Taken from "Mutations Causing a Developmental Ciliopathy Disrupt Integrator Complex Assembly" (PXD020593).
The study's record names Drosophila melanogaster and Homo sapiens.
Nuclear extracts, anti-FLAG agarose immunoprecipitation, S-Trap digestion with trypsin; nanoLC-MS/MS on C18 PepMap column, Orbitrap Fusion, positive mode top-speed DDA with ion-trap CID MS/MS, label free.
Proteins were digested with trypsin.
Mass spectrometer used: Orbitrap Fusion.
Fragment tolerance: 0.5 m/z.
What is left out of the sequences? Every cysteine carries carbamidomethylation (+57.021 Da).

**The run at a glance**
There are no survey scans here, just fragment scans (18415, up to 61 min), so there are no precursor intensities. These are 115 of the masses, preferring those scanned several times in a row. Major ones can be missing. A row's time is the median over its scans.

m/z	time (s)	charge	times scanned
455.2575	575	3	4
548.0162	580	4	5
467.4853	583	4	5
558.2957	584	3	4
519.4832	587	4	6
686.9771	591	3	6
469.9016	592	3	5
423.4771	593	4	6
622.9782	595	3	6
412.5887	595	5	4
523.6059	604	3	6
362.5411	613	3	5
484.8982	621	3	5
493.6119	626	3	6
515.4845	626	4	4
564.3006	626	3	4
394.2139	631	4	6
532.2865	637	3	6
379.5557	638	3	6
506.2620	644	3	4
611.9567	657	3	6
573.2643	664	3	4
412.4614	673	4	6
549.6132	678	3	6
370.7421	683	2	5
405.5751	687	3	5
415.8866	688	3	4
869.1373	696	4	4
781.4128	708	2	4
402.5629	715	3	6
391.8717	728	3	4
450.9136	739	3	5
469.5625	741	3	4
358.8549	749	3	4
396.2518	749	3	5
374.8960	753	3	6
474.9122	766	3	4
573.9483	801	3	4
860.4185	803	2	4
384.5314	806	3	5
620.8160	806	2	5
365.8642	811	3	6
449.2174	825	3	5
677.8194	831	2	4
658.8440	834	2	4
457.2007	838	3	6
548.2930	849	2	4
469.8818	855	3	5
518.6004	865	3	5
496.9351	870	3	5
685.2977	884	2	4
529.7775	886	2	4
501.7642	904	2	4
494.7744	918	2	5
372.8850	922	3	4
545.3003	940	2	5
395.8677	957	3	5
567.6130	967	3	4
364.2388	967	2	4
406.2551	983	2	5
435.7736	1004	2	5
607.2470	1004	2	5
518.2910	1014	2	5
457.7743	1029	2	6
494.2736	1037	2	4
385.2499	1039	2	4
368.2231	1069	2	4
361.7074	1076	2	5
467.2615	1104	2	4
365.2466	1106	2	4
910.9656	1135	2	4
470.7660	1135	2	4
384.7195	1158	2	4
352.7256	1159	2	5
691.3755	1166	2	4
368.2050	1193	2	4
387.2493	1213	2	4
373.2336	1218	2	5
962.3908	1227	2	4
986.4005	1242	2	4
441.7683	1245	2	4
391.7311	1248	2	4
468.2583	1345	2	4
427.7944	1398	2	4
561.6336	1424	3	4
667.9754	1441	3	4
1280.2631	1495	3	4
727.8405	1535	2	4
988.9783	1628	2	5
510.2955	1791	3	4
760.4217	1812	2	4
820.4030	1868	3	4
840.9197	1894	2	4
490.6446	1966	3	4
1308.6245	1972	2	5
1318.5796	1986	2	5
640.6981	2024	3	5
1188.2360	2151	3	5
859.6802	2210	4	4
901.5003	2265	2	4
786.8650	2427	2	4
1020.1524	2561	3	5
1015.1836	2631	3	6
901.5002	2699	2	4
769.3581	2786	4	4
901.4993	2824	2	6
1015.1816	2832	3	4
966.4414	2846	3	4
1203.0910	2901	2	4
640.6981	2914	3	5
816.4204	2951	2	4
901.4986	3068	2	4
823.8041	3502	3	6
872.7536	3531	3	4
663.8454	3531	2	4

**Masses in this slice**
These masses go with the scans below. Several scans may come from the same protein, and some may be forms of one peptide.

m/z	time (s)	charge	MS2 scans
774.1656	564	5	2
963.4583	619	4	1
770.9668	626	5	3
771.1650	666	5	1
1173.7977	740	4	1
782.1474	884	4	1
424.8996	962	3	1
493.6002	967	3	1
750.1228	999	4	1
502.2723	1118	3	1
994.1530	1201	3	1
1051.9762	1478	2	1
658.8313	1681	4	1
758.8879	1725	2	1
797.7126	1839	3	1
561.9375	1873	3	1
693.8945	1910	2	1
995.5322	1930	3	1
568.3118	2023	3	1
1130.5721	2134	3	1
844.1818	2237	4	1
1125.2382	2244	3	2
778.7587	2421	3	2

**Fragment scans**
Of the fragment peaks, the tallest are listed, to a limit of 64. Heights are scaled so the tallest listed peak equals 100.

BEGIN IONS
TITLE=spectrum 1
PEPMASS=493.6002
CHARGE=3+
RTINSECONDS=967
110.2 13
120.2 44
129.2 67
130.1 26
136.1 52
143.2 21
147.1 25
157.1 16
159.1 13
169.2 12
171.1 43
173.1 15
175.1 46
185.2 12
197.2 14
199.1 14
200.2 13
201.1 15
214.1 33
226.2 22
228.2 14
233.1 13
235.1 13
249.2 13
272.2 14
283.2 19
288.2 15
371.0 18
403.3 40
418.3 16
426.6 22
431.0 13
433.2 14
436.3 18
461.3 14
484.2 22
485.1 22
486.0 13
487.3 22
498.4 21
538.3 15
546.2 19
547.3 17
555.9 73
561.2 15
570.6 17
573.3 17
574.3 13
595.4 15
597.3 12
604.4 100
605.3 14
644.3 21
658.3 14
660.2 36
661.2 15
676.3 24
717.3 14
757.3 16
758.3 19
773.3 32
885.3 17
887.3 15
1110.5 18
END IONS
Fragment matches: 604.4: y10++, 555.9: y9++, 175.1: y1+, 120.2: imm(F), 171.1: b2+, 403.3: y10+++, 143.2: a2+, 644.3: y5+, 1110.5: y9+, 436.3: y3+, 573.3: y4+, 885.3: y7+, 757.3: y6+, 418.3: b8++ or y3-H2O+, 157.1: y1-H2O+, 272.2: b3+, 110.2: imm(H)
Proposed peptide: VATPPQQLAHFNR (high)

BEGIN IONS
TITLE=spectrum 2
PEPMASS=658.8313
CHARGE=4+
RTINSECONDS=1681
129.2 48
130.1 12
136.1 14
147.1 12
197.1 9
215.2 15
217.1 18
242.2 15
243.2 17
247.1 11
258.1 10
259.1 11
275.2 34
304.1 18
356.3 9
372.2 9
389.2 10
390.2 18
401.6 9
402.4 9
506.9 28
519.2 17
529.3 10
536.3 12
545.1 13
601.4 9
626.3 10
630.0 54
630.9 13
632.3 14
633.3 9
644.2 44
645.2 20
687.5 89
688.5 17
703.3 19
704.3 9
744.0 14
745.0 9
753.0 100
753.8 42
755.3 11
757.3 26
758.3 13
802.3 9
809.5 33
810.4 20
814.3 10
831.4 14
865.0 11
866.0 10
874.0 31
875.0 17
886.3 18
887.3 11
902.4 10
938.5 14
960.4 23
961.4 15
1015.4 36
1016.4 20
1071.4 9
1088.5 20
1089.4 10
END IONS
Fragment matches: 753.0: y13++, 687.5: y12++, 630.0: y11++, 644.2: b6+, 1015.4: b9+, 275.2: y2+, 809.5: y14++, 874.0: y15++, 757.3: b7+, 960.4: y8+, 1016.4: b9+ M+1, 645.2: b6+ M+1, 1088.5: y9+, 703.3: y6+, 390.2: y3+, 886.3: b8+, 519.2: y4+, 961.4: y8+ M+1, 242.2: b2+, 632.3: y5+, 831.4: y7+, 938.5: y16++, 758.3: b7+ M+1, 147.1: y1+, 887.3: b8+ M+1, 814.3: y7-NH3+, 258.1: y2-NH3+, 1089.4: y9+ M+1, 626.3: b6-H2O+ or y16+++, 529.3: b5+, 601.4: y10++, 1071.4: y9-NH3+, 704.3: y6+ M+1
Proposed peptide: IKSEADLEEIMDGLQEQALEDKK (high)

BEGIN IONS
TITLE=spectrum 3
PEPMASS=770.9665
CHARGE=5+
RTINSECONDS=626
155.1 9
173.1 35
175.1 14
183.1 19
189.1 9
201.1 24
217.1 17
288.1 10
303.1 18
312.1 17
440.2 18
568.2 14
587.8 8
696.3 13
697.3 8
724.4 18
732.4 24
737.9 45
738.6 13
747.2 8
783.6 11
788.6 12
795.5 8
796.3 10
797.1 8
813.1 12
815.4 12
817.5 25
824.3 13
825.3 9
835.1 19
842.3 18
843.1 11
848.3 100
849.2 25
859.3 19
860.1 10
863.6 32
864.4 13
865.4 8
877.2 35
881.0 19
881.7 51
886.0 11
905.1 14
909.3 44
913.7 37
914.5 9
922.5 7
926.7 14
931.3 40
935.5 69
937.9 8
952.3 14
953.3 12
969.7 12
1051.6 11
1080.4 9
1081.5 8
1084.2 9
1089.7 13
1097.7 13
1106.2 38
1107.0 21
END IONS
Fragment matches: 848.3: y20+++, 737.9: y17+++, 1106.2: y17++, 173.1: a2+, 201.1: b2+, 183.1: b2-H2O+, 440.2: y3+, 303.1: y2+, 312.1: b3-H2O+, 952.3: y7+, 175.1: y1+, 568.2: y4+, 696.3: y5+, 824.3: y6+, 969.7: y23+++, 886.0: y21+++, 783.6: y18+++, 1080.4: y8+, 697.3: y5+ M+1, 1081.5: y8+ M+1
Proposed peptide: LSEANANNMNHLPPHPQQQHQQQQQQQQQHQR (high)

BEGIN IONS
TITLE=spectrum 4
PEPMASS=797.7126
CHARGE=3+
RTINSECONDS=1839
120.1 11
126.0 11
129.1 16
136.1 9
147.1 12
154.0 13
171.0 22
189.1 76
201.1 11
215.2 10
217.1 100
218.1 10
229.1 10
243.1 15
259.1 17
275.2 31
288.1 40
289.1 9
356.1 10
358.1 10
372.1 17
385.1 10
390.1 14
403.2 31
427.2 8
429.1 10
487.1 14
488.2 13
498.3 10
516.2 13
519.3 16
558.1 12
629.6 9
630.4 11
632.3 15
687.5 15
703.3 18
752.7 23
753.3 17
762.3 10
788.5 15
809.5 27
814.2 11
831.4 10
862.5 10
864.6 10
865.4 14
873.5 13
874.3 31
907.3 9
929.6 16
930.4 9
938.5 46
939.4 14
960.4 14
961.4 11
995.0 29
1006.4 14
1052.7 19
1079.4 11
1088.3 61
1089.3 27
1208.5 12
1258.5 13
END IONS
Against scan 2, this peptide measures about 241.18 Da lighter. Recurring here: scan 2's y6+, y7+, y8+, y12++, y13++, y14++, y15++ and y16++. Moved by the same mass: that scan's b5+ to 288.1 (b3+ here), b6+ to 403.2 (b4+ here), b7+ to 516.2 (b5+ here).
Fragment matches: 217.1: b2+, 189.1: a2+, 1088.3: y19++, 938.5: y16++, 288.1: b3+, 874.3: y15++, 275.2: y2+, 403.2: b4+, 995.0: y17++, 809.5: y14++, 1052.7: y18++, 703.3: y6+, 753.3: y13++, 519.3: y4+, 129.1: y1-H2O+, 632.3: y5+, 687.5: y12++, 960.4: y8+, 390.1: y3+, 1258.5: y11+, 516.2: b5+, 147.1: y1+, 961.4: y8+ M+1, 385.1: b4-H2O+, 831.4: y7+, 498.3: b5-H2O+
Proposed peptide: SEADLEEIMDGLQEQALEDKK (high)

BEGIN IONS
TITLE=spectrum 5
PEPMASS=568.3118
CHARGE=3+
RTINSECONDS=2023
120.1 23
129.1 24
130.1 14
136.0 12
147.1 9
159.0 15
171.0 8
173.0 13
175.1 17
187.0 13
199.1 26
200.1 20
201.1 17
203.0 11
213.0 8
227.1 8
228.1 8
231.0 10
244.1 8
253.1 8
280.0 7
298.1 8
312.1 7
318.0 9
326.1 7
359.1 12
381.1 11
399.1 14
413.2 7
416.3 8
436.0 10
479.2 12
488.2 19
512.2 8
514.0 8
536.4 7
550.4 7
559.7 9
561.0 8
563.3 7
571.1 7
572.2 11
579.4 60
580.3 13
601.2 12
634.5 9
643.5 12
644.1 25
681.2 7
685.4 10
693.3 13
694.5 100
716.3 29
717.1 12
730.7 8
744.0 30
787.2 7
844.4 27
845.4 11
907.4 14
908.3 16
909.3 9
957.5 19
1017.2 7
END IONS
Fragment matches: 694.5: y12++, 579.4: y10++, 744.0: y13++, 716.3: y6+, 844.4: y7+, 488.2: y4+, 957.5: y8+, 175.1: y1+, 399.1: b4-H2O+, 359.1: y3+, 601.2: y5+, 717.1: y6+ M+1, 479.2: y8++, 845.4: y7+ M+1, 298.1: b3-H2O+, 787.2: y14++
Proposed peptide: ESVTESLLKDLEALR (high)

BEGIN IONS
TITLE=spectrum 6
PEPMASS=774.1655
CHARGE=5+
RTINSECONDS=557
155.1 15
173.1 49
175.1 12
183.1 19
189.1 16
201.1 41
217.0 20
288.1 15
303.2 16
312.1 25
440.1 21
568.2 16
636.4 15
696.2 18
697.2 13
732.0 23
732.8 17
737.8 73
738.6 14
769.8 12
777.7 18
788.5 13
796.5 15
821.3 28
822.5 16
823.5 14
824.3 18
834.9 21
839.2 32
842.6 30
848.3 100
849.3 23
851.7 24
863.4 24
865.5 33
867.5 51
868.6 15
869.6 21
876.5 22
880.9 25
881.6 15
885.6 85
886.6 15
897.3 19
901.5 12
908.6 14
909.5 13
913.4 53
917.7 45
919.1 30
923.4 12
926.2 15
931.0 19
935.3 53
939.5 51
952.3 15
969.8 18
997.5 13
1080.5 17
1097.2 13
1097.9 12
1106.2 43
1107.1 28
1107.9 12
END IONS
Against scan 3, this peptide measures about 15.99 Da heavier. Shared peaks include scan 3's y5+, y6+, y7+, y8+, y17++, y17+++, y20+++ and y23+++.
Fragment matches: 848.3: y20+++, 737.8: y17+++, 173.1: a2+, 1106.2: y17++, 201.1: b2+, 865.5: y13++, 312.1: b3-H2O+, 440.1: y3+, 183.1: b2-H2O+, 696.2: y5+, 969.8: y23+++, 824.3: y6+, 1080.5: y8+, 303.2: y2+, 568.2: y4+ or b6-H2O+, 952.3: y7+, 175.1: y1+
Proposed peptide: LSEANANNM(+15.99)NHLPPHPQQQHQQQQQQQQQHQR (high)

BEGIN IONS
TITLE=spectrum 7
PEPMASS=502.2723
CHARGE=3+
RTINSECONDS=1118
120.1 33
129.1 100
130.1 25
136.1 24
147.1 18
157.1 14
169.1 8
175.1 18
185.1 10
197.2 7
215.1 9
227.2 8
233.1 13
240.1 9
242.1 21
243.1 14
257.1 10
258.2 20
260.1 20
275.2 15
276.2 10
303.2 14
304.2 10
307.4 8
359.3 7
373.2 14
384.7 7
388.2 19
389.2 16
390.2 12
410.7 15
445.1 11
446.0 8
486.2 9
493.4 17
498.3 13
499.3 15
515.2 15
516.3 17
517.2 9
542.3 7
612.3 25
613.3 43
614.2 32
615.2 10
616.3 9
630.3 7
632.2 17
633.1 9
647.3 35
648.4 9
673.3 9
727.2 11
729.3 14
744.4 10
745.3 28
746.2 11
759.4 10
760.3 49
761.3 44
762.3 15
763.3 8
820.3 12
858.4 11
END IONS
Fragment matches: 129.1: y1-H2O+, 760.3: y6+, 647.3: y5+, 745.3: b7+, 260.1: b3+, 388.2: y3+ or b4+, 147.1: y1+, 516.3: y4+, 632.2: b6+, 499.3: y4-NH3+ or b5-H2O+, 275.2: y2+, 373.2: b7++, 498.3: y4-H2O+, 746.2: b7+ M+1, 858.4: b8+, 257.1: y2-H2O+, 648.4: y5+ M+1, 633.1: b6+ M+1, 630.3: y5-NH3+
Proposed peptide: TSAKEDLLMQIQK (high)

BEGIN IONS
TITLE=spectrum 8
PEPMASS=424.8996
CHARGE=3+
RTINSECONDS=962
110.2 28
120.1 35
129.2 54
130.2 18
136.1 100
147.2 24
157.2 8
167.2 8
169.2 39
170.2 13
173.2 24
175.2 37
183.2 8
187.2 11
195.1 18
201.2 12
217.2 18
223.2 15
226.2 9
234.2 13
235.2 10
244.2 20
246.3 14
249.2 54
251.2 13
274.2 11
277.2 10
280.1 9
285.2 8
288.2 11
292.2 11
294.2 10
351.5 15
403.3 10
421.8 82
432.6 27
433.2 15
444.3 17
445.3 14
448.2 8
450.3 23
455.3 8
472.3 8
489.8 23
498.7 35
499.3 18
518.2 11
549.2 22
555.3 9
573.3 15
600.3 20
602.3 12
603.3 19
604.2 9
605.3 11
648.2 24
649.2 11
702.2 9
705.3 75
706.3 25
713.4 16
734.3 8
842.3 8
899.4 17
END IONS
Fragment matches: 136.1: imm(Y), 421.8: y7++, 705.3: y6+, 249.2: a2+, 175.2: y1+, 120.1: imm(F), 498.7: y9++, 706.3: y6+ M+1, 648.2: y5+, 450.3: y8++, 549.2: y4+, 899.4: y8+, 274.2: y2+, 649.2: y5+ M+1, 277.2: b2+, 842.3: y7+, 157.2: y1-H2O+
Proposed peptide: IYPGHGVQFVR (high)

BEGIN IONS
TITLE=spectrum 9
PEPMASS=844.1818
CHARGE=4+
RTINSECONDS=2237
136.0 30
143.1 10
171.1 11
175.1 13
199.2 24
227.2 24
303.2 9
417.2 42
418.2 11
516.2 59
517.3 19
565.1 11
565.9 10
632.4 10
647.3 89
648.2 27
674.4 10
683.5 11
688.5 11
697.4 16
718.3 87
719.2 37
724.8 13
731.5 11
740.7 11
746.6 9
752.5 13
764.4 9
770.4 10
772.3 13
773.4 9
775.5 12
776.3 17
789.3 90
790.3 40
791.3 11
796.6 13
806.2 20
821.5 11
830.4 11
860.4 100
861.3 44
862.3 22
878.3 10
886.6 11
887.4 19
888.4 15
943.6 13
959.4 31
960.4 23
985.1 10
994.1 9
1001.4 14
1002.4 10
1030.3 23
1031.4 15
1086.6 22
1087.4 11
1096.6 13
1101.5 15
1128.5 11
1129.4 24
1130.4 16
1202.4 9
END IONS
Fragment matches: 860.4: y8+, 789.3: y7+, 647.3: y5+, 718.3: y6+, 516.2: y4+, 861.3: y8+ M+1, 417.2: y3+, 790.3: y7+ M+1, 719.2: y6+ M+1, 959.4: y9+, 136.0: imm(Y), 648.2: y5+ M+1, 1129.4: b10+, 199.2: a2+, 227.2: b2+, 1030.3: y10+, 960.4: y9+ M+1, 1086.6: b19++, 517.3: y4+ M+1, 697.4: b12++, 1130.4: b10+ M+1, 1101.5: y11+, 1031.4: y10+ M+1, 1001.4: b9+, 175.1: y1+, 943.6: b16++, 772.3: y7-NH3+, 418.2: y3+ M+1, 565.1: b10++, 1002.4: b9+ M+1, 985.1: b17-H2O++, 1202.4: y12+, 994.1: b17++, 303.2: y2+
Proposed peptide: ILMPHPQALQYTSEYLTNATAAVAAAMVNQR (high)

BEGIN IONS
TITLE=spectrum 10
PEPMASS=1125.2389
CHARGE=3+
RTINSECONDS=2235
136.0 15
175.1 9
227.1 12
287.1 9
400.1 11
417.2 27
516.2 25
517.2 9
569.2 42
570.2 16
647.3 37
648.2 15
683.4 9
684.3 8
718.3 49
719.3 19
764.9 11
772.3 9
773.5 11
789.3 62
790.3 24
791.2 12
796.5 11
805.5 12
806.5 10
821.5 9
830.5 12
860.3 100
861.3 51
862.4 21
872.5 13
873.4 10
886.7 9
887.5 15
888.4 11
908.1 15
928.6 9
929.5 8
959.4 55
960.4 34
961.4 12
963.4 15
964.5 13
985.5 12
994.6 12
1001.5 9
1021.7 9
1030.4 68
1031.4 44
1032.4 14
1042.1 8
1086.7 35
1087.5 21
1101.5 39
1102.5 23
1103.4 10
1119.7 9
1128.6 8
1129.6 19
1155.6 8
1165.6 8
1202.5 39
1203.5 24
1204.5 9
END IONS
Same neutral mass as scan 9, in a different charge state and at about the same time. Recurring here: that scan's y5+, y6+, y7+, y8+, y9+, y10+, y11+ and y12+.
Fragment matches: 860.3: y8+, 1030.4: y10+, 789.3: y7+, 959.4: y9+, 861.3: y8+ M+1, 718.3: y6+, 1031.4: y10+ M+1, 1101.5: y11+, 1202.5: y12+, 647.3: y5+, 1086.7: b19++, 960.4: y9+ M+1, 417.2: y3+, 516.2: y4+, 790.3: y7+ M+1, 1203.5: y12+ M+1, 1102.5: y11+ M+1, 719.3: y6+ M+1, 1129.6: b10+, 648.2: y5+ M+1, 136.0: imm(Y), 227.1: b2+, 805.5: b14++, 400.1: y3-NH3+, 1001.5: b9+, 517.2: y4+ M+1, 772.3: y7-NH3+, 175.1: y1+
Proposed peptide: ILMPHPQALQYTSEYLTNATAAVAAAMVNQR (high)

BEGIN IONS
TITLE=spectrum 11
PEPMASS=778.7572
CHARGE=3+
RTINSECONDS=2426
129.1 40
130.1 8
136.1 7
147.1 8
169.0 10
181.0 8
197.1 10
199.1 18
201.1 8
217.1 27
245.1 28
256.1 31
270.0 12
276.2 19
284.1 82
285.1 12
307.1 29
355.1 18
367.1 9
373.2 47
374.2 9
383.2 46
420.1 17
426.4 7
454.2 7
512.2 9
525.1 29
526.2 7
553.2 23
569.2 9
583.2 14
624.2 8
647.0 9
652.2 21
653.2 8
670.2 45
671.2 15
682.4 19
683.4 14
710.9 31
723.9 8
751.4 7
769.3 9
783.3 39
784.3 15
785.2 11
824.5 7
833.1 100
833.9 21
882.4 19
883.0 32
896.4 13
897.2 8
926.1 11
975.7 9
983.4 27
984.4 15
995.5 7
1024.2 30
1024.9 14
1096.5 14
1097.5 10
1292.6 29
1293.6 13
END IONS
Fragment matches: 833.1: y14++ or b15++, 670.2: y5+ or b6+, 783.3: y6+, 883.0: y15++, 710.9: y12++, 1024.2: y17++, 307.1: y2+, 1292.6: y11+, 983.4: y8+, 217.1: b2+, 553.2: b5-H2O+, 652.2: b6-H2O+ or y5-H2O+, 420.1: y3+, 984.4: y8+ M+1, 1096.5: y9+, 583.2: y4+, 1293.6: y11+ M+1, 896.4: y7+, 270.0: b3-H2O+, 1097.5: y9+ M+1, 367.1: b4-H2O+, 647.0: y11++, 975.7: y16++, 897.2: y7+ M+1, 147.1: y1+, 136.1: imm(Y)
Proposed peptide: ESAPWVPFKPVLSLLSYLCK (high)

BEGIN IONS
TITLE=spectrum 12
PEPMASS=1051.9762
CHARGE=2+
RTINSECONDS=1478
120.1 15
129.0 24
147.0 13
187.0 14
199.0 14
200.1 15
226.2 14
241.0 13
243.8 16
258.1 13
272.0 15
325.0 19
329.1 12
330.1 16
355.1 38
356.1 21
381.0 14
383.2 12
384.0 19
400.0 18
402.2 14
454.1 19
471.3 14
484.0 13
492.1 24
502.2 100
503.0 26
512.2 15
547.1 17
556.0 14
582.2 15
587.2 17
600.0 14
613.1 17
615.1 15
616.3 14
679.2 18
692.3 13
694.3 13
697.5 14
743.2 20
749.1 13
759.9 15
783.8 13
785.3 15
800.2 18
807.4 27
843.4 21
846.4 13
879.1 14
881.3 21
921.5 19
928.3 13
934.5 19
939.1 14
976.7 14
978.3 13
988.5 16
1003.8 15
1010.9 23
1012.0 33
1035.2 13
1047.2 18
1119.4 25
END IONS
Fragment matches: 502.2: y4+, 503.0: y4+ M+1, 1119.4: y9+, 129.0: y1-H2O+, 454.1: b5-NH3+, 400.0: b4+, 800.2: b8+, 988.5: y8+, 200.1: b2+, 582.2: b6-H2O+, 615.1: y5+, 471.3: b5+, 147.0: y1+, 258.1: y2-H2O+, 383.2: b4-NH3+, 329.1: b3+
Proposed peptide: AQEAAEEAALMEEDLPEEK (high)

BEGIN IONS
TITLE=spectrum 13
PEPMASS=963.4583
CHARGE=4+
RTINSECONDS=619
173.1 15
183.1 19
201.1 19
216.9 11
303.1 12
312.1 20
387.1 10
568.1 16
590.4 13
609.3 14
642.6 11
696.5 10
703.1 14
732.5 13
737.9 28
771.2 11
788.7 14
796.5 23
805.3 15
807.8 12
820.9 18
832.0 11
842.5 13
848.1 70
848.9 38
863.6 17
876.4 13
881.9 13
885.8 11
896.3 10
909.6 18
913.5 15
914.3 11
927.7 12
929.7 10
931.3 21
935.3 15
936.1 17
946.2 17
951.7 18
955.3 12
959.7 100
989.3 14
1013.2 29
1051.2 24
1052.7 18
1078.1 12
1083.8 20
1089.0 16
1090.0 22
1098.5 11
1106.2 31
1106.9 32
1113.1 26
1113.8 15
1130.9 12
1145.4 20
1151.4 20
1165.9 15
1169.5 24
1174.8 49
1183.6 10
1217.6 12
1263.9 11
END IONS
The same neutral mass as scan 3, at another charge and at about the same time. Shared peaks include scan 3's b2+, y2+, y5+, y17++, y17+++ and y20+++.
Fragment matches: 848.1: y20+++, 1174.8: y18++ or y29+++, 1106.2: y17++, 737.9: y17+++, 1113.1: y27+++, 312.1: b3-H2O+, 183.1: b2-H2O+, 201.1: b2+, 1052.7: b19-H2O++ or b27+++, 820.9: b15++, 173.1: a2+, 935.3: y7-NH3+, 303.1: y2+, 696.5: y5+, 929.7: y14++
Proposed peptide: LSEANANNMNHLPPHPQQQHQQQQQQQQQHQR (high)

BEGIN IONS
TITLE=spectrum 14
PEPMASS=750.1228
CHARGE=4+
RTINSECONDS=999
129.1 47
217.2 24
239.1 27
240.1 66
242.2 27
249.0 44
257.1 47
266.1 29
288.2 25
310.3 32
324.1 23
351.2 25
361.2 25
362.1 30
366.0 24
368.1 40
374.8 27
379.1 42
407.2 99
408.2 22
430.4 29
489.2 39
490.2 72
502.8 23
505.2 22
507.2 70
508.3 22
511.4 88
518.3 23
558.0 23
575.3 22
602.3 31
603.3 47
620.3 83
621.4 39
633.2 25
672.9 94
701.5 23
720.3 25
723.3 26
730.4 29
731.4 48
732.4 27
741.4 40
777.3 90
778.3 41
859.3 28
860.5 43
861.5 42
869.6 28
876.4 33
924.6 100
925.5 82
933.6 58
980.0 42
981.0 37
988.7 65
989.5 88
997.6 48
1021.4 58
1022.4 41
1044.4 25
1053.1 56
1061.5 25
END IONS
Fragment matches: 407.2: y3+, 672.9: y12++, 777.3: y7+, 989.5: b16++, 511.4: y9++, 620.3: b5+, 507.2: b4+, 1021.4: y9+, 933.6: y16++, 731.4: b6-NH3+, 997.6: y17++, 129.1: y1-H2O+, 603.3: b5-NH3+, 379.1: b3+, 1022.4: y9+ M+1, 778.3: y7+ M+1, 741.4: y13++, 621.4: b5+ M+1, 489.2: b4-H2O+, 876.4: b7+ or b14++, 602.3: b5-H2O+, 362.1: b3-NH3+, 730.4: b6-H2O+, 266.1: b2+, 859.3: b7-NH3+, 869.6: y15++, 732.4: b6-NH3+ M+1, 374.8: b6++, 720.3: y6+, 351.2: a3+, 361.2: b3-H2O+, 1061.5: y18++, 502.8: b8++, 518.3: y4-NH3+, 508.3: b4+ M+1, 408.2: y3+ M+1
Proposed peptide: QHLQLQQQQQQQHPPEPFGGQQPYK (high)

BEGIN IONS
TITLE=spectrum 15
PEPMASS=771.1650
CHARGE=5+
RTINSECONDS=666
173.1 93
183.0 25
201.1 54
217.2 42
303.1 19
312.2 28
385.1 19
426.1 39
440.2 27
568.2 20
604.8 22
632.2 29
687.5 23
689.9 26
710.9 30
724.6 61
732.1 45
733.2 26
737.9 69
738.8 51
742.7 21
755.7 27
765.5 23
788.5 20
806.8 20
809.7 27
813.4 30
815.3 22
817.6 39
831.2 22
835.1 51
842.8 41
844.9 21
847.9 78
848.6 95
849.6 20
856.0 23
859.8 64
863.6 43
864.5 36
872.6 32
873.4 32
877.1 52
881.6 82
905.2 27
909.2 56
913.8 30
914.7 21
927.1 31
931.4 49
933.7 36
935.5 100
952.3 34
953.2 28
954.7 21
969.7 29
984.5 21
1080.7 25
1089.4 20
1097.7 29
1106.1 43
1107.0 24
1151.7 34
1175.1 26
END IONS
Fragment matches: 173.1: a2+, 737.9: y17+++, 201.1: b2+, 1106.1: y17++, 933.7: b17++, 952.3: y7+, 969.7: y23+++, 312.2: b3-H2O+, 440.2: y3+, 1080.7: y8+, 183.0: b2-H2O+, 815.3: b8+, 604.8: y9++, 568.2: y4+, 303.1: y2+
Proposed peptide: LSEANANN(+0.98)MNHLPPHPQQQHQQQQQQQQQHQR (very low); else LSEAN(+0.98)ANNMNHLPPHPQQQHQQQQQQQQQHQR (very low); else LSEANAN(+0.98)NMNHLPPHPQQQHQQQQQQQQQHQR (very low); else LSEANANNMNHLPPHPQQQHQQQQQQQQQHQR via the M+1 peak (very low)

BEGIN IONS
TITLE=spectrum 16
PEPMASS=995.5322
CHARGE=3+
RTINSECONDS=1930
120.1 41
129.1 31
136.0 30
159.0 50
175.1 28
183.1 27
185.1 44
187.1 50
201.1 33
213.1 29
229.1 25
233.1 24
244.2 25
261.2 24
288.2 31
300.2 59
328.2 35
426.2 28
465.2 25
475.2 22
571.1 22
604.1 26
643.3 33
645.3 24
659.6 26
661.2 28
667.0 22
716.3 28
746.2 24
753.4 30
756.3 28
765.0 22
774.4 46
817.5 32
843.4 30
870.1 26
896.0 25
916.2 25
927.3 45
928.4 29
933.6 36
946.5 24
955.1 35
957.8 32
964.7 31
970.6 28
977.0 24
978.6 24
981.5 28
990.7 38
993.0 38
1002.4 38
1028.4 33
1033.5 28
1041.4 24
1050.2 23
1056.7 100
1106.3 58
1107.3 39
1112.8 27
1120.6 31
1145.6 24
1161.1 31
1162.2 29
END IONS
Fragment matches: 1056.7: y21++, 300.2: b3+, 1106.3: y22++, 187.1: b2+, 159.0: a2+, 774.4: b7+, 120.1: imm(F), 993.0: y19++, 933.6: y27+++, 643.3: y18+++ or b6-H2O+, 1028.4: y20++, 129.1: y1-H2O+, 843.4: y16++, 136.0: imm(Y), 661.2: b6+, 604.1: y6+, 896.0: y26+++, 645.3: y12++
Proposed peptide: SVLVDFLVGAGIKPVSIASYNHLGNNDGK (fairly high)

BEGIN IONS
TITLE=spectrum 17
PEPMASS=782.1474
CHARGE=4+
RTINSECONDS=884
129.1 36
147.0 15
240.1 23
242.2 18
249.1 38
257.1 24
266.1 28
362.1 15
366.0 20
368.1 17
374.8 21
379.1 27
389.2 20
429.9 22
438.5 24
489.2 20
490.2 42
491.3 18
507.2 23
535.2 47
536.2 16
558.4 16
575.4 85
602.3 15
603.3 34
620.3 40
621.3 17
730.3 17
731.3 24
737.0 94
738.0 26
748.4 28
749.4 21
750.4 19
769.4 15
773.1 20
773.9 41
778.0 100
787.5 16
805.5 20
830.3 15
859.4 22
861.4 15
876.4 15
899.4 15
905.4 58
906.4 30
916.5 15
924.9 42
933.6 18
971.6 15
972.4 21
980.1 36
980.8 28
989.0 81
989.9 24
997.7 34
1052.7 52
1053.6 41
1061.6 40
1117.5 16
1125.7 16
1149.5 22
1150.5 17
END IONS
Against scan 14, this peptide measures about 128.10 Da heavier. Recurring here: scan 14's b2+, b3+, b4+, b5+, b6++ and b16++. Shifted by that mass, divided by the ion's charge: scan 14's y3+ to 535.2 (y4+ here), y7+ to 905.4 (y8+ here), y9+ to 1149.5 (y10+ here), y9++ to 575.4 (y10++ here), y12++ to 737.0 (y13++ here).
Fragment matches: 737.0: y13++, 575.4: y10++, 989.0: b16++, 905.4: y8+, 1052.7: y9+ or y18-H2O++, 535.2: y4+, 490.2: b4-NH3+, 924.9: b15++, 620.3: b5+, 1061.6: y18++, 249.1: b2-NH3+, 980.1: b16-H2O++, 129.1: y1-H2O+, 997.7: y17++, 603.3: b5-NH3+, 906.4: y8+ M+1, 748.4: b6+, 266.1: b2+, 379.1: b3+, 731.3: b6-NH3+, 257.1: y2-H2O+, 507.2: b4+, 1149.5: y10+, 859.4: b7-NH3+, 374.8: b6++, 805.5: y14++, 489.2: b4-H2O+, 933.6: y16++, 491.3: b4-NH3+ M+1, 621.3: b5+ M+1, 730.3: b6-H2O+, 1150.5: y10+ M+1, 536.2: y4+ M+1, 1125.7: y19++, 147.0: y1+, 362.1: b3-NH3+, 876.4: b7+ or b14++, 602.3: b5-H2O+
Proposed peptide: QHLQLQQQQQQQHPPEPFGGQQPYKK (high)

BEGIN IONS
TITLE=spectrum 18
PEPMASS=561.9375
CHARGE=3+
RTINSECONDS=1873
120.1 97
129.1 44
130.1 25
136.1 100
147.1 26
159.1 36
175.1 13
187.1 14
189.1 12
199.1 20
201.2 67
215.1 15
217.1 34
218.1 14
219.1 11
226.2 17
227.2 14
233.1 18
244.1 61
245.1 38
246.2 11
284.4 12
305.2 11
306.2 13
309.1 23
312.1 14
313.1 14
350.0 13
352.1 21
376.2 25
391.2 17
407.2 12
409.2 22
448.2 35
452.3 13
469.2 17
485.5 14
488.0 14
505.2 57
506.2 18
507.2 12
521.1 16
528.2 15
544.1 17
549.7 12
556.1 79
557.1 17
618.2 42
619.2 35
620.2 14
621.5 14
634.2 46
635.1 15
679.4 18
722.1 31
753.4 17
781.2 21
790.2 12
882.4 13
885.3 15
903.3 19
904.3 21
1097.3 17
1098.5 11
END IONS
Fragment matches: 136.1: imm(Y), 120.1: imm(F), 244.1: y2+, 634.2: y5+, 129.1: y1-H2O+, 159.1: imm(W), 448.2: y4+, 147.1: y1+, 409.2: b4+, 781.2: y6+, 352.1: b3+, 903.3: b8+, 391.2: y3+, 885.3: b8-H2O+, 215.1: b2+, 635.1: y5+ M+1, 452.3: b8++
Proposed peptide: DVHGFPSYFWGFPK (high)

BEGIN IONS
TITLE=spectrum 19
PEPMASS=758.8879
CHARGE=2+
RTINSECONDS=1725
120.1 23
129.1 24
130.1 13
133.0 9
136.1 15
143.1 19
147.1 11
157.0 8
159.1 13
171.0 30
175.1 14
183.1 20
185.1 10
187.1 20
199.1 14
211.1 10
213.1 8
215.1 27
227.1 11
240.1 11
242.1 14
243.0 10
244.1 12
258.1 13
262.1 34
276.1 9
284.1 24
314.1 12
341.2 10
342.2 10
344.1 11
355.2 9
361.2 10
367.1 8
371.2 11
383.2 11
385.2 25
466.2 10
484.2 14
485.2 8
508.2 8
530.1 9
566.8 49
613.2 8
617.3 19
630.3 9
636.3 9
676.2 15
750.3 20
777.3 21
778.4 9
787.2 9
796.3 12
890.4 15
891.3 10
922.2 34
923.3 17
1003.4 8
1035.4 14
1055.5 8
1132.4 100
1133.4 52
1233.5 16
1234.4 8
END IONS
Fragment matches: 1132.4: y10+, 1133.4: y10+ M+1, 566.8: y10++, 922.2: y8+, 262.1: y2+, 171.0: b2+, 385.2: b4+, 284.1: b3+, 750.3: y6+, 143.1: a2+, 617.3: y11++, 923.3: y8+ M+1, 1233.5: y11+, 1035.4: y9+, 175.1: y1+, 244.1: y2-H2O+, 367.1: b4-H2O+, 1234.4: y11+ M+1, 157.0: y1-H2O+
Proposed peptide: AVITPLGDMLEDSR (high)

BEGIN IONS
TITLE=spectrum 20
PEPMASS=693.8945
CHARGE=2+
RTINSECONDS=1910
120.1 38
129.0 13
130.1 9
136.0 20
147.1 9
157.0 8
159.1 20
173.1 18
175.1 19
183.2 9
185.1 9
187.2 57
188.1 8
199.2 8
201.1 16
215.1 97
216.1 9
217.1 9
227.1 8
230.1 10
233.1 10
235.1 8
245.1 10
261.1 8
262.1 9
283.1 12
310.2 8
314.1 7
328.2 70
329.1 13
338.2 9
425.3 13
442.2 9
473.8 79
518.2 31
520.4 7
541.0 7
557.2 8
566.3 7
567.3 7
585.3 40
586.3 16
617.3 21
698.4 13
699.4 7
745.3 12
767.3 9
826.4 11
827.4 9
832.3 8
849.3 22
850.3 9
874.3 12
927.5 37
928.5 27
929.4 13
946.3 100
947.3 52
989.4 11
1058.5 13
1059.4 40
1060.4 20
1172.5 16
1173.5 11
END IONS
Fragment matches: 946.3: y7+, 215.1: b2+, 473.8: y7++, 328.2: b3+, 187.2: a2+, 947.3: y7+ M+1, 1059.4: y8+, 849.3: y6+, 617.3: b6-H2O+, 1060.4: y8+ M+1, 159.1: imm(W), 136.0: imm(Y), 175.1: y1+, 1172.5: y9+, 425.3: y6++, 1173.5: y9+ M+1, 338.2: y2+, 850.3: y6+ M+1, 157.0: y1-H2O+, 310.2: b3-H2O+, 832.3: y6-NH3+, 520.4: b5-H2O+, 566.3: y4+
Proposed peptide: TLILPPWVEYR (high)

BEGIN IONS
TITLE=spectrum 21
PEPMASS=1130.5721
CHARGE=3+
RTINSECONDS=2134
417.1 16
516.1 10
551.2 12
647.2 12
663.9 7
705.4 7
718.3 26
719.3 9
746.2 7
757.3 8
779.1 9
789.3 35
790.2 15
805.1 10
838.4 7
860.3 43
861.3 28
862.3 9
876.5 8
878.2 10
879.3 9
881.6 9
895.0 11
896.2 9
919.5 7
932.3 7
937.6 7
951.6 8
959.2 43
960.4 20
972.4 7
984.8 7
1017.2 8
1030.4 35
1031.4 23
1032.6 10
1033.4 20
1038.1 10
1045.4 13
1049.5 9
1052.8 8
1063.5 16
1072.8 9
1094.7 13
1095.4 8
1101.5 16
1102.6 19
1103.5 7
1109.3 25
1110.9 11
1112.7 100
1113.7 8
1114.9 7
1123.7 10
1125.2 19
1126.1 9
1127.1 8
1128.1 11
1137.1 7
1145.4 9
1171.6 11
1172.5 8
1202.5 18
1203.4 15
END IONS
Compared with scan 9, this peptide measures about 16.00 Da heavier. Recurring here: that scan's y5+, y6+, y7+, y8+, y9+, y10+, y11+ and y12+. Shifted by that mass, divided by the ion's charge: scan 9's b16++ to 951.6, b19++ to 1094.7.
Fragment matches: 959.2: y9+, 860.3: y8+, 789.3: y7+, 1030.4: y10+, 861.3: y8+ M+1, 718.3: y6+, 1031.4: y10+ M+1, 1202.5: y12+, 417.1: y3+, 1101.5: y11+, 790.2: y7+ M+1, 1203.4: y12+ M+1, 1094.7: b19++, 647.2: y5+, 551.2: y11++, 895.0: b15++, 1171.6: b21-H2O++, 516.1: y4+, 719.3: y6+ M+1, 1145.4: b10+ or b20++, 951.6: b16++
Proposed peptide: ILM(+15.99)PHPQALQYTSEYLTNATAAVAAAMVNQR (high)

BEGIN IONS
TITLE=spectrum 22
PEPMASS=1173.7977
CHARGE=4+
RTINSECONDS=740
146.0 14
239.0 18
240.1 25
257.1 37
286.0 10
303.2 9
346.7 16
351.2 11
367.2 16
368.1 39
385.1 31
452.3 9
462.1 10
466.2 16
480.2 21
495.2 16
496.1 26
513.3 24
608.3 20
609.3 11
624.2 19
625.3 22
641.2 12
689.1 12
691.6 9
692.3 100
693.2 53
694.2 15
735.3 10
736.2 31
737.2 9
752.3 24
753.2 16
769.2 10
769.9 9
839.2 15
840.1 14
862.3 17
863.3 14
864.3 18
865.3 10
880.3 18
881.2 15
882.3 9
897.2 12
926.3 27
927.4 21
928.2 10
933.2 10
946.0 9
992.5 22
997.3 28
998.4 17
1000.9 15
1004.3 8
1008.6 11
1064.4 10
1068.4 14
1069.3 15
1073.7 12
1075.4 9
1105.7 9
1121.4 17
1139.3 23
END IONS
Fragment matches: 692.3: y5+, 693.2: y5+ M+1, 736.2: b6+, 997.3: y8+, 926.3: y7+, 1139.3: y10+, 992.5: b8+, 480.2: b4+, 608.3: b5+, 864.3: b7+, 239.0: b2+, 998.4: y8+ M+1, 346.7: y5++, 466.2: y3+, 367.2: b3+, 839.2: y6+, 1068.4: y9+, 865.3: b7+ M+1, 286.0: y2-NH3+, 303.2: y2+, 737.2: b6+ M+1
Proposed peptide: HTQIQQQQQQQQQQQQQQQQQQQQQQQQAAASM(+15.99)PEYQR (high)

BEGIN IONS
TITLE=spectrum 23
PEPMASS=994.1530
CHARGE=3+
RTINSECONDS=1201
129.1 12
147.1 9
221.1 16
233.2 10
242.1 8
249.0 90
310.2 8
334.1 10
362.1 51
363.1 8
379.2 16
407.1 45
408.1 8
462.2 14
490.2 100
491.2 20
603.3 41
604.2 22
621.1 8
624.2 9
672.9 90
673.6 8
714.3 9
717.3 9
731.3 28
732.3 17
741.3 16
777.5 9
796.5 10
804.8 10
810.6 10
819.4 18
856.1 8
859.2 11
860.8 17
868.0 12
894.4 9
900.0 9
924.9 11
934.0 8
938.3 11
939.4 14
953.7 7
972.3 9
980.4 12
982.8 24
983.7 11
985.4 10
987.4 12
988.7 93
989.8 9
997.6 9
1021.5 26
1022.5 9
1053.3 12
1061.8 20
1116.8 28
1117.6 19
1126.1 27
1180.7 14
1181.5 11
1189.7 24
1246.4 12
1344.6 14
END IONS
Against scan 14, the neutral mass is about 17.02 Da lighter. The peaks in common include scan 14's y3+, y7+, y9+, y12++, y17++ and y18++. Moved by the same mass: scan 14's b2+ to 249.0, b3+ to 362.1, b4+ to 490.2, b5+ to 603.3.
Fragment matches: 490.2: b4+, 249.0: b2+, 672.9: y12++, 362.1: b3+, 407.1: y3+, 603.3: b5+, 731.3: b6+, 1021.5: y9+, 1189.7: y20++, 1061.8: y18++, 491.2: b4+ M+1, 819.4: b13++, 732.3: b6+ M+1, 221.1: a2+, 741.3: y13++ or b12-H2O++, 462.2: a4+, 1344.6: y12+, 987.4: b8+, 129.1: y1-H2O+, 980.4: b16++, 796.5: y14-H2O++, 334.1: a3+, 777.5: y7+, 147.1: y1+, 714.3: b6-NH3+, 624.2: y11++, 1022.5: y9+ M+1, 997.6: y17++, 408.1: y3+ M+1, 310.2: y2+, 363.1: b3+ M+1
Proposed peptide: (-17.03)-QHLQLQQQQQQQHPPEPFGGQQPYK (high)

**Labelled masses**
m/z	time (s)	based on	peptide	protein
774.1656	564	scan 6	LSEANANNM(+15.99)NHLPPHPQQQHQQQQQQQQQHQR	Smr
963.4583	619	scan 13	LSEANANNMNHLPPHPQQQHQQQQQQQQQHQR	Smr
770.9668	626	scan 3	LSEANANNMNHLPPHPQQQHQQQQQQQQQHQR	Smr
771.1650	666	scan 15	LSEANANN(+0.98)MNHLPPHPQQQHQQQQQQQQQHQR (only a guess)	Smr, if the peptide is right
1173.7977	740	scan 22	HTQIQQQQQQQQQQQQQQQQQQQQQQQQAAASM(+15.99)PEYQR	Smr
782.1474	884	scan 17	QHLQLQQQQQQQHPPEPFGGQQPYKK	Smr
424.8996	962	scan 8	IYPGHGVQFVR	RpL24-like
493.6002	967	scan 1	VATPPQQLAHFNR	Arp8
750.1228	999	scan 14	QHLQLQQQQQQQHPPEPFGGQQPYK	Smr
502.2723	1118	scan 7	TSAKEDLLMQIQK	Smr
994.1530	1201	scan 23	(-17.03)-QHLQLQQQQQQQHPPEPFGGQQPYK	Smr
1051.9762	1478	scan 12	AQEAAEEAALMEEDLPEEK	RpL24-like
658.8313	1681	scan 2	IKSEADLEEIMDGLQEQALEDKK	Smr
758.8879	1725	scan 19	AVITPLGDMLEDSR	PF1
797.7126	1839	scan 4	SEADLEEIMDGLQEQALEDKK	Smr
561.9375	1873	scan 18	DVHGFPSYFWGFPK	O-fut1
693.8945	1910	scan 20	TLILPPWVEYR	O-fut1
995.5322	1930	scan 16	SVLVDFLVGAGIKPVSIASYNHLGNNDGK	Inos
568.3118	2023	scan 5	ESVTESLLKDLEALR	PF1
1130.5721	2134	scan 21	ILM(+15.99)PHPQALQYTSEYLTNATAAVAAAMVNQR	Smr
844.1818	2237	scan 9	ILMPHPQALQYTSEYLTNATAAVAAAMVNQR	Smr
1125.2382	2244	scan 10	ILMPHPQALQYTSEYLTNATAAVAAAMVNQR	Smr
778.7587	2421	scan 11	ESAPWVPFKPVLSLLSYLCK	Inos

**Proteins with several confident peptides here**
- Scans 2, 3, 4, 6, 7, 9, 10, 13, 14, 17, 21, 22 and 23: 8 peptides of SANT domain protein SMRTER (Smr, Q9U4I2). These scans cover residues 208-245, 363-419, 422-453, 593-605 and 805-827 of its 3469 residues. Scan 15 may belong here too.
- Scans 5 and 19: 2 peptides of PHD finger protein 12 (PF1, Q9W410). These scans cover residues 409-423 and 671-684 of its 878 residues.
- Scans 8 and 12: 2 peptides of Probable ribosome biogenesis protein RLP24 (RpL24-like, Q9VGN9). These scans cover residues 13-23 and 146-164 of its 191 residues.
- Scans 11 and 16: 2 peptides of Inositol-3-phosphate synthase (Inos, O97477). These scans cover residues 317-345 and 452-471 of its 565 residues.
- Scans 18 and 20: 2 peptides of GDP-fucose protein O-fucosyltransferase 1 (O-fut1, Q9V6X7). These scans cover residues 62-72 and 376-389 of its 402 residues.